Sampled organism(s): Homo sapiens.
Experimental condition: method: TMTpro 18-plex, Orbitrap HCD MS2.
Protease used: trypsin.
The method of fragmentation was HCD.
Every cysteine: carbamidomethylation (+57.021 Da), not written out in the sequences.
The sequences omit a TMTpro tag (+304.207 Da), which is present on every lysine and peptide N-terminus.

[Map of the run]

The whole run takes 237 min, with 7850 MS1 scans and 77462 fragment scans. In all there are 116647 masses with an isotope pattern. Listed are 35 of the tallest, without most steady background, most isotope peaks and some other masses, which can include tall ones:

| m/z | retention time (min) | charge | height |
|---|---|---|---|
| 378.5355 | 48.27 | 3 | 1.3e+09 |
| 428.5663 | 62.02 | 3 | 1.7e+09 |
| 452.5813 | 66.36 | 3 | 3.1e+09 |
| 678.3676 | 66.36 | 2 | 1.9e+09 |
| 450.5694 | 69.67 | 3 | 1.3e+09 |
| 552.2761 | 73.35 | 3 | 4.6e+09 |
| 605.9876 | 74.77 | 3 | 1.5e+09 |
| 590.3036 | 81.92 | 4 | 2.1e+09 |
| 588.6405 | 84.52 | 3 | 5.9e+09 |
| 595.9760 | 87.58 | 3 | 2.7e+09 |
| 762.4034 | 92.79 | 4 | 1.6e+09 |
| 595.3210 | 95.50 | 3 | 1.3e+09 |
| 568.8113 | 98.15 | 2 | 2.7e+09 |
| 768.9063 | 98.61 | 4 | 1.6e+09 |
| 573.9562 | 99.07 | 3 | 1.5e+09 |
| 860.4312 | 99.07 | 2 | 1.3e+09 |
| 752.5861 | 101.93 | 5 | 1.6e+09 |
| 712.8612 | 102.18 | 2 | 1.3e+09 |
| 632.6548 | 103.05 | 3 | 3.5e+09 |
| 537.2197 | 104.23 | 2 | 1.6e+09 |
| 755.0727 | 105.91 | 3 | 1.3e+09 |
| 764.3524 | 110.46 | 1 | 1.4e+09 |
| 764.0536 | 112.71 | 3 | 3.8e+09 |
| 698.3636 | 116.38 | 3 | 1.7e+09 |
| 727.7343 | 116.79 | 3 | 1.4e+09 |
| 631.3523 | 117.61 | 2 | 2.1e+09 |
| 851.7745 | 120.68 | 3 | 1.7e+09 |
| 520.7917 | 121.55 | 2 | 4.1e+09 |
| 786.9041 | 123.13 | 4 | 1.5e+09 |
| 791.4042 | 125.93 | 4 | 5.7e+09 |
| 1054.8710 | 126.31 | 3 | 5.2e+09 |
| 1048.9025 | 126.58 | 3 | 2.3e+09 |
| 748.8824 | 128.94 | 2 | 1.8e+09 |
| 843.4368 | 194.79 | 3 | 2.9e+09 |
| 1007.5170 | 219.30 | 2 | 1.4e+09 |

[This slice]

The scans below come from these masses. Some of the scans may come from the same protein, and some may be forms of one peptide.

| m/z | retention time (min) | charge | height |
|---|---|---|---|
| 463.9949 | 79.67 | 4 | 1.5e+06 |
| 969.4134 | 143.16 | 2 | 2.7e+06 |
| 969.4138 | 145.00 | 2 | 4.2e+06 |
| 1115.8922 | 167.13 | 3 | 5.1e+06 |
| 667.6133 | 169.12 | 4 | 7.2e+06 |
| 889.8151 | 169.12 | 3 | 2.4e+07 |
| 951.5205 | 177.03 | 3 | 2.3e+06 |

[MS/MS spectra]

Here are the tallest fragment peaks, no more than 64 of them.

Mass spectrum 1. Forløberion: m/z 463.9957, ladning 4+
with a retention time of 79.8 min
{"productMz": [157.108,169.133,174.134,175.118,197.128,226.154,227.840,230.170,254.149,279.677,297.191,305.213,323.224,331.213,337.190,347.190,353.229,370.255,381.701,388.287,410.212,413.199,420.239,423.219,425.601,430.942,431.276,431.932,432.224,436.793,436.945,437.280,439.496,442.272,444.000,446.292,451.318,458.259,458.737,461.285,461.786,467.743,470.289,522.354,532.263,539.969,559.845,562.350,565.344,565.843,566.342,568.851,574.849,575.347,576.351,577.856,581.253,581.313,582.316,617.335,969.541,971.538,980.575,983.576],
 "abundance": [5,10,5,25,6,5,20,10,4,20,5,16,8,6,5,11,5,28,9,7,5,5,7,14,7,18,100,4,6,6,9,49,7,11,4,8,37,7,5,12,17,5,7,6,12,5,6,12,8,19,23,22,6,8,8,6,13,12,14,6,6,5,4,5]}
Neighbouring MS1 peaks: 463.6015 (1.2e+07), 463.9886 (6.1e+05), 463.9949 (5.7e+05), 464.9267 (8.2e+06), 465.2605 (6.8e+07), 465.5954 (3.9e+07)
Putative peptide: HHNS(ph)TAELQK [fairly confident, 90%]; else HHNST(ph)AELQK [doubtful, 5%]
The doubt is over which residue is modified.
Annotation, taking the likeliest candidate: whole tag (305.213); b3++ (347.190); b4-H3PO4++ (381.701); b5-H3PO4++ (432.224); p-H3PO4++++ (439.496); b1 (442.272); y1 (451.318); b6-H3PO4++ (467.743); b7-H3PO4++ (532.263); y2-NH3 (562.350); b7++ (581.253)

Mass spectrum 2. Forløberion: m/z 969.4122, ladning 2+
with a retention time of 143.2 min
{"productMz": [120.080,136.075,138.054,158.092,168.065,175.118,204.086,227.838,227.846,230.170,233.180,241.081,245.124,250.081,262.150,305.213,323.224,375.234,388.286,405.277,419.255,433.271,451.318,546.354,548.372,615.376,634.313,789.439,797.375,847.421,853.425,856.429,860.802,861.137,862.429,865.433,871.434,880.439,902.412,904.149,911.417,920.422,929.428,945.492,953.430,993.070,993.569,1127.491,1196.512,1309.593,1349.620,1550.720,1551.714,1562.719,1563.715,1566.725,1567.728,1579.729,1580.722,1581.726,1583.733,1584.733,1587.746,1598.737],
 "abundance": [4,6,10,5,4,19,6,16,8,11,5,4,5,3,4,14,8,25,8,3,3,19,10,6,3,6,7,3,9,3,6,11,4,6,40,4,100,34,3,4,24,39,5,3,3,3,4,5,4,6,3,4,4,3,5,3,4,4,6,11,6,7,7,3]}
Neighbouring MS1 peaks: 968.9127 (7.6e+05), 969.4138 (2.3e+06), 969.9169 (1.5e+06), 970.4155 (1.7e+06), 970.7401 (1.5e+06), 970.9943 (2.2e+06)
Putative peptide: QLS(ph)SSS(ph)SYSGDISR [tentative, 50%]; else QLS(ph)SSSS(ph)YSGDISR [tentative, 45%]
The doubt is over which residue is modified.
Annotation, taking the likeliest candidate: Y immonium (136.075); y1-NH3 (158.092); y1 (175.118); y2-NH3 (245.124); y2 (262.150); whole tag (305.213); y3 (375.234); a1 (405.277); b1 (433.271); b2 (546.354); b3-H3PO4 (615.376); y6 (634.313); b5-H3PO4 (789.439); y7 (797.375); p-H3PO4++ (920.422); y9-H3PO4 (953.430); y11-H3PO4 (1127.491)

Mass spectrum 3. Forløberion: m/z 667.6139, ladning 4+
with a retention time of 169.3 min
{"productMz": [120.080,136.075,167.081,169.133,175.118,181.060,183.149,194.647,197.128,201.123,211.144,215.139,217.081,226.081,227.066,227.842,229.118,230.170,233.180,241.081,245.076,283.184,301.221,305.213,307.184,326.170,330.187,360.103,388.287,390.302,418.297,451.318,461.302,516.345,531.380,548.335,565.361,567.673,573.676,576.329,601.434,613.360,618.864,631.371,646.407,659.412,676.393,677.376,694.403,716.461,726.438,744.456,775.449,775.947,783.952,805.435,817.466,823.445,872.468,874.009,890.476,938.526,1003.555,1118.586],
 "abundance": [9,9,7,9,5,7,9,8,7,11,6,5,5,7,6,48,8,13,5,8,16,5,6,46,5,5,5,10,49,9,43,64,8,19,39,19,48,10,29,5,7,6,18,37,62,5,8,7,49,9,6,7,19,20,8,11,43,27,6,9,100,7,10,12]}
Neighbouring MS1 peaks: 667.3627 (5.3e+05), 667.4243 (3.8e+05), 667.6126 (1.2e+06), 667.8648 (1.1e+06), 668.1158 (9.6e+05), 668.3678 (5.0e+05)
Putative peptide: LLDEDLDKT(ph)LEENK [confident, 99%]
Annotation: LD-CO internal (201.123); DE-CO internal (217.081); DE-H2O internal (227.066); LD internal (229.118); DE internal (245.076); y2++ (283.184); whole tag (305.213); DED internal (360.103); a1 (390.302); b1 (418.297); y1 (451.318); b2 (531.380); y2-NH3 (548.335); y2 (565.361); b3 (646.407); y3-H2O (676.393); y3-NH3 (677.376); y3 (694.403); y7-H3PO4++ (726.438); b4 (775.449); b8++ (775.947); y8-H3PO4++ (783.952); y4-H2O (805.435); b9-H3PO4++ (817.466); y4 (823.445); b5-H2O (872.468); b10-H3PO4++ (874.009); b5 (890.476); b11-H3PO4++ (938.526); b6 (1003.555); b7 (1118.586)

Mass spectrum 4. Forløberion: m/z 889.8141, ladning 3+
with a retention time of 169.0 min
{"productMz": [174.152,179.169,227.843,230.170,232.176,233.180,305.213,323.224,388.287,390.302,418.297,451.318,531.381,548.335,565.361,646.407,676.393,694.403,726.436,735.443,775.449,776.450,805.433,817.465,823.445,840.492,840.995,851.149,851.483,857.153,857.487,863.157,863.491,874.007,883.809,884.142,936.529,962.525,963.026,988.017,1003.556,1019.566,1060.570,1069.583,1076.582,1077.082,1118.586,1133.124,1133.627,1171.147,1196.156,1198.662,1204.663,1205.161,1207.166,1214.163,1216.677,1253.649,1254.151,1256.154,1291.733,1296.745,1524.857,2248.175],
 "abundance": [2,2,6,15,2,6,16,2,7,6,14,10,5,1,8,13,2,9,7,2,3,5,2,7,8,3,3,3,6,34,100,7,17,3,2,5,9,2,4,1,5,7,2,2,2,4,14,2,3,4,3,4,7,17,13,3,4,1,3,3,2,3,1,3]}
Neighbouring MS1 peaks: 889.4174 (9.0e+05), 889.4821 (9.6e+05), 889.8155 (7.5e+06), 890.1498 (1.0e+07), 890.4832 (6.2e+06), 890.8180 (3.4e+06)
Same neutral mass as scan 3, at another charge and at about the same time. Recurring here: scan 3's b3, b4, b6, b7, y1, y2, y3 and y4.
Putative peptide: LLDEDLDKT(ph)LEENK [confident, 99%]
Annotation: whole tag (305.213); a1 (390.302); b1 (418.297); y1 (451.318); b2 (531.381); y2-NH3 (548.335); y2 (565.361); b3 (646.407); y3-H2O (676.393); y3 (694.403); y7-H3PO4++ (726.436); b4 (775.449); DLDK internal (776.450); y4-H2O (805.433); b9-H3PO4++ (817.465); y4 (823.445); y9-H3PO4++ (840.492); y9-H3PO4++ 13C (840.995); p-H3PO4+++ (857.153); p-H3PO4+++ 13C (857.487); b10-H3PO4++ (874.007); p-H2O+++ (883.809); p-NH3+++ (884.142); y5 (936.529); y11-H3PO4++ (962.525); y11-H3PO4++ 13C (963.026); b6 (1003.556); y6-H3PO4 (1019.566); y13-H3PO4++ (1076.582); y13-H3PO4++ 13C (1077.082); b7 (1118.586)

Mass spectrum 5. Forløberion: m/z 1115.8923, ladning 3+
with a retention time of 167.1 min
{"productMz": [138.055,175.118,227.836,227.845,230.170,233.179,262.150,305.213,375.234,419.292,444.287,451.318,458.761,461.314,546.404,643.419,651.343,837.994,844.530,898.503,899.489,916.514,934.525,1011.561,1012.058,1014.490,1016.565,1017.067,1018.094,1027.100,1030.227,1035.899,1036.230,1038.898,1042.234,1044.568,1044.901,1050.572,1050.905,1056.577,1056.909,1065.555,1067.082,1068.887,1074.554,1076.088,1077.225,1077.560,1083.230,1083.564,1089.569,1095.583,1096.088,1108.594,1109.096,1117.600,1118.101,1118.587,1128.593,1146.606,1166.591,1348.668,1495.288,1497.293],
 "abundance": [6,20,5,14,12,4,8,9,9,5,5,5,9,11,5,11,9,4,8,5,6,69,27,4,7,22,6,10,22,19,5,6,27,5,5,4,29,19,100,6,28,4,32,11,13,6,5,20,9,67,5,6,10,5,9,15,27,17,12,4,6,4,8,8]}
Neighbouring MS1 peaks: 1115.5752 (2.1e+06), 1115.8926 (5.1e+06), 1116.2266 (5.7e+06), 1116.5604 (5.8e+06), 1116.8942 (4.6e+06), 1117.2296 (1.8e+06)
Putative peptide: RIS(ph)SADPDKLQTEPLS(ph)TSFEISR [doubtful, 25%]; else RIS(ph)SADPDKLQTEPLSTS(ph)FEISR [doubtful, 20%]; else RISS(ph)ADPDKLQTEPLS(ph)TSFEISR [doubtful, 15%]; else RISS(ph)ADPDKLQTEPLSTS(ph)FEISR [doubtful, 10%]
The doubt is over which residue is modified.
Annotation, taking the likeliest candidate: y1 (175.118); y2 (262.150); whole tag (305.213); y3 (375.234); b6-H3PO4++ (458.761); b1 (461.314); a2 (546.404); b3-H3PO4 (643.419); y5 (651.343); b6-H3PO4 (916.514); y15-H3PO4++ (1011.561); y15-H3PO4++ 13C (1012.058); b6 (1014.490); b13-H3PO4++ (1016.565); b13-H3PO4++ 13C (1017.067); b13++ (1065.555); p-H3PO4+++ (1083.230); y17-H3PO4++ (1117.600); y17-H3PO4++ 13C (1118.101); y10-H3PO4 (1118.587); b8-H3PO4 (1128.593); y17++ (1166.591); y12-H3PO4 (1348.668)

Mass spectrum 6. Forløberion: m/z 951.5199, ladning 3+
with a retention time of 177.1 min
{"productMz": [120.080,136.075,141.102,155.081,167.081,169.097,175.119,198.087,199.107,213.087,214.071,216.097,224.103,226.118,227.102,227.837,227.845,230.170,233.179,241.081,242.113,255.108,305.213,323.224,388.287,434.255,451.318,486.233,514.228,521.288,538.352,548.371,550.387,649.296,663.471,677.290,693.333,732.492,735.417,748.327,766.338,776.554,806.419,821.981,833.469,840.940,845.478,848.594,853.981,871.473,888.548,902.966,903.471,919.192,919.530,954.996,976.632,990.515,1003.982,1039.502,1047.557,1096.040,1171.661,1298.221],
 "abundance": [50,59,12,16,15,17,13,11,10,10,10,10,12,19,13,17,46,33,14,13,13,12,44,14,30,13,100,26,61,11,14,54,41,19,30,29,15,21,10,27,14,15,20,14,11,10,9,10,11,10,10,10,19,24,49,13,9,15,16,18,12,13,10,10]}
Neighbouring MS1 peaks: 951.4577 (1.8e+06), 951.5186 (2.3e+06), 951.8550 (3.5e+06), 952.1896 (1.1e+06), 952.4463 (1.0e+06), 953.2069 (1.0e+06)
Putative peptide: ESS(ph)KVDANEEVEALIVK [fairly confident, 95%]
Annotation: whole tag (305.213); b1 (434.255); y1 (451.318); b2 (521.288); y7++ (538.352); y2 (550.387); y3 (663.471); y4 (776.554); y6 (976.632)

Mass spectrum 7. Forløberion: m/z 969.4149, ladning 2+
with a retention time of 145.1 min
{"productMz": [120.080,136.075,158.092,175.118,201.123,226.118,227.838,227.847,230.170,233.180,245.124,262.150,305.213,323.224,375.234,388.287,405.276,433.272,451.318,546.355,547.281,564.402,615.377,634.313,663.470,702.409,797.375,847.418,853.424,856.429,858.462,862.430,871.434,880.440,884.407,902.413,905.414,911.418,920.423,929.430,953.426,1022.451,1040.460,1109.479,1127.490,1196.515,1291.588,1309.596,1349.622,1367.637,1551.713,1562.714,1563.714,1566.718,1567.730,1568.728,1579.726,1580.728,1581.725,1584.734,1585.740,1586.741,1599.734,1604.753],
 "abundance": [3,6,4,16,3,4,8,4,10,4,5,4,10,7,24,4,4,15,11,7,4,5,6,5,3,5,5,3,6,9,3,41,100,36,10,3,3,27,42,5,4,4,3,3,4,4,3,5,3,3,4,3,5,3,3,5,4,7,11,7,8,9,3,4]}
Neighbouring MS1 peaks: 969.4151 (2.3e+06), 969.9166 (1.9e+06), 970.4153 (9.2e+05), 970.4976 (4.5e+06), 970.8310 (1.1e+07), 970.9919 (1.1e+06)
Putative peptide: QLS(ph)SSS(ph)SYSGDISR [leaning, 70%]; else QLS(ph)SS(ph)SSYSGDISR [doubtful, 20%]
The doubt is over which residue is modified.
Annotation, taking the likeliest candidate: Y immonium (136.075); y1-NH3 (158.092); y1 (175.118); y2-NH3 (245.124); y2 (262.150); whole tag (305.213); y3 (375.234); a1 (405.276); b1 (433.272); b2 (546.355); y5 (547.281); b3-H3PO4 (615.377); y6 (634.313); b4-H3PO4 (702.409); y7 (797.375); y8 (884.407); p-H3PO4++ (920.423); y9-H3PO4 (953.426); y10-H3PO4 (1040.460); y11-H3PO4 (1127.490)

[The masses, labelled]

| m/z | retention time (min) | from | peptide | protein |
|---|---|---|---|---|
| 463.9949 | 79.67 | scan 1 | HHNS(ph)TAELQK (site uncertain) | ABCC1 |
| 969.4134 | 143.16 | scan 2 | QLS(ph)SSS(ph)SYSGDISR (site uncertain) | ABCC1 |
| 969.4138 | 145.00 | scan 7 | QLS(ph)SSS(ph)SYSGDISR (site uncertain) | ABCC1 |
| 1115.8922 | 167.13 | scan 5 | RIS(ph)SADPDKLQTEPLS(ph)TSFEISR (only a guess) | KIF20B, if the peptide is right |
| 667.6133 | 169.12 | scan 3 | LLDEDLDKT(ph)LEENK | KIF20B |
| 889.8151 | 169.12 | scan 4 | LLDEDLDKT(ph)LEENK | KIF20B |
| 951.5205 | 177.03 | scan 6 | ESS(ph)KVDANEEVEALIVK | ABCC1 |

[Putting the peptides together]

- Scans 1, 2, 6 and 7: 3 peptides of Multidrug resistance-associated protein 1 (ABCC1, P33527). These scans cover residues 287-303 and 913-936 of its 1531 residues.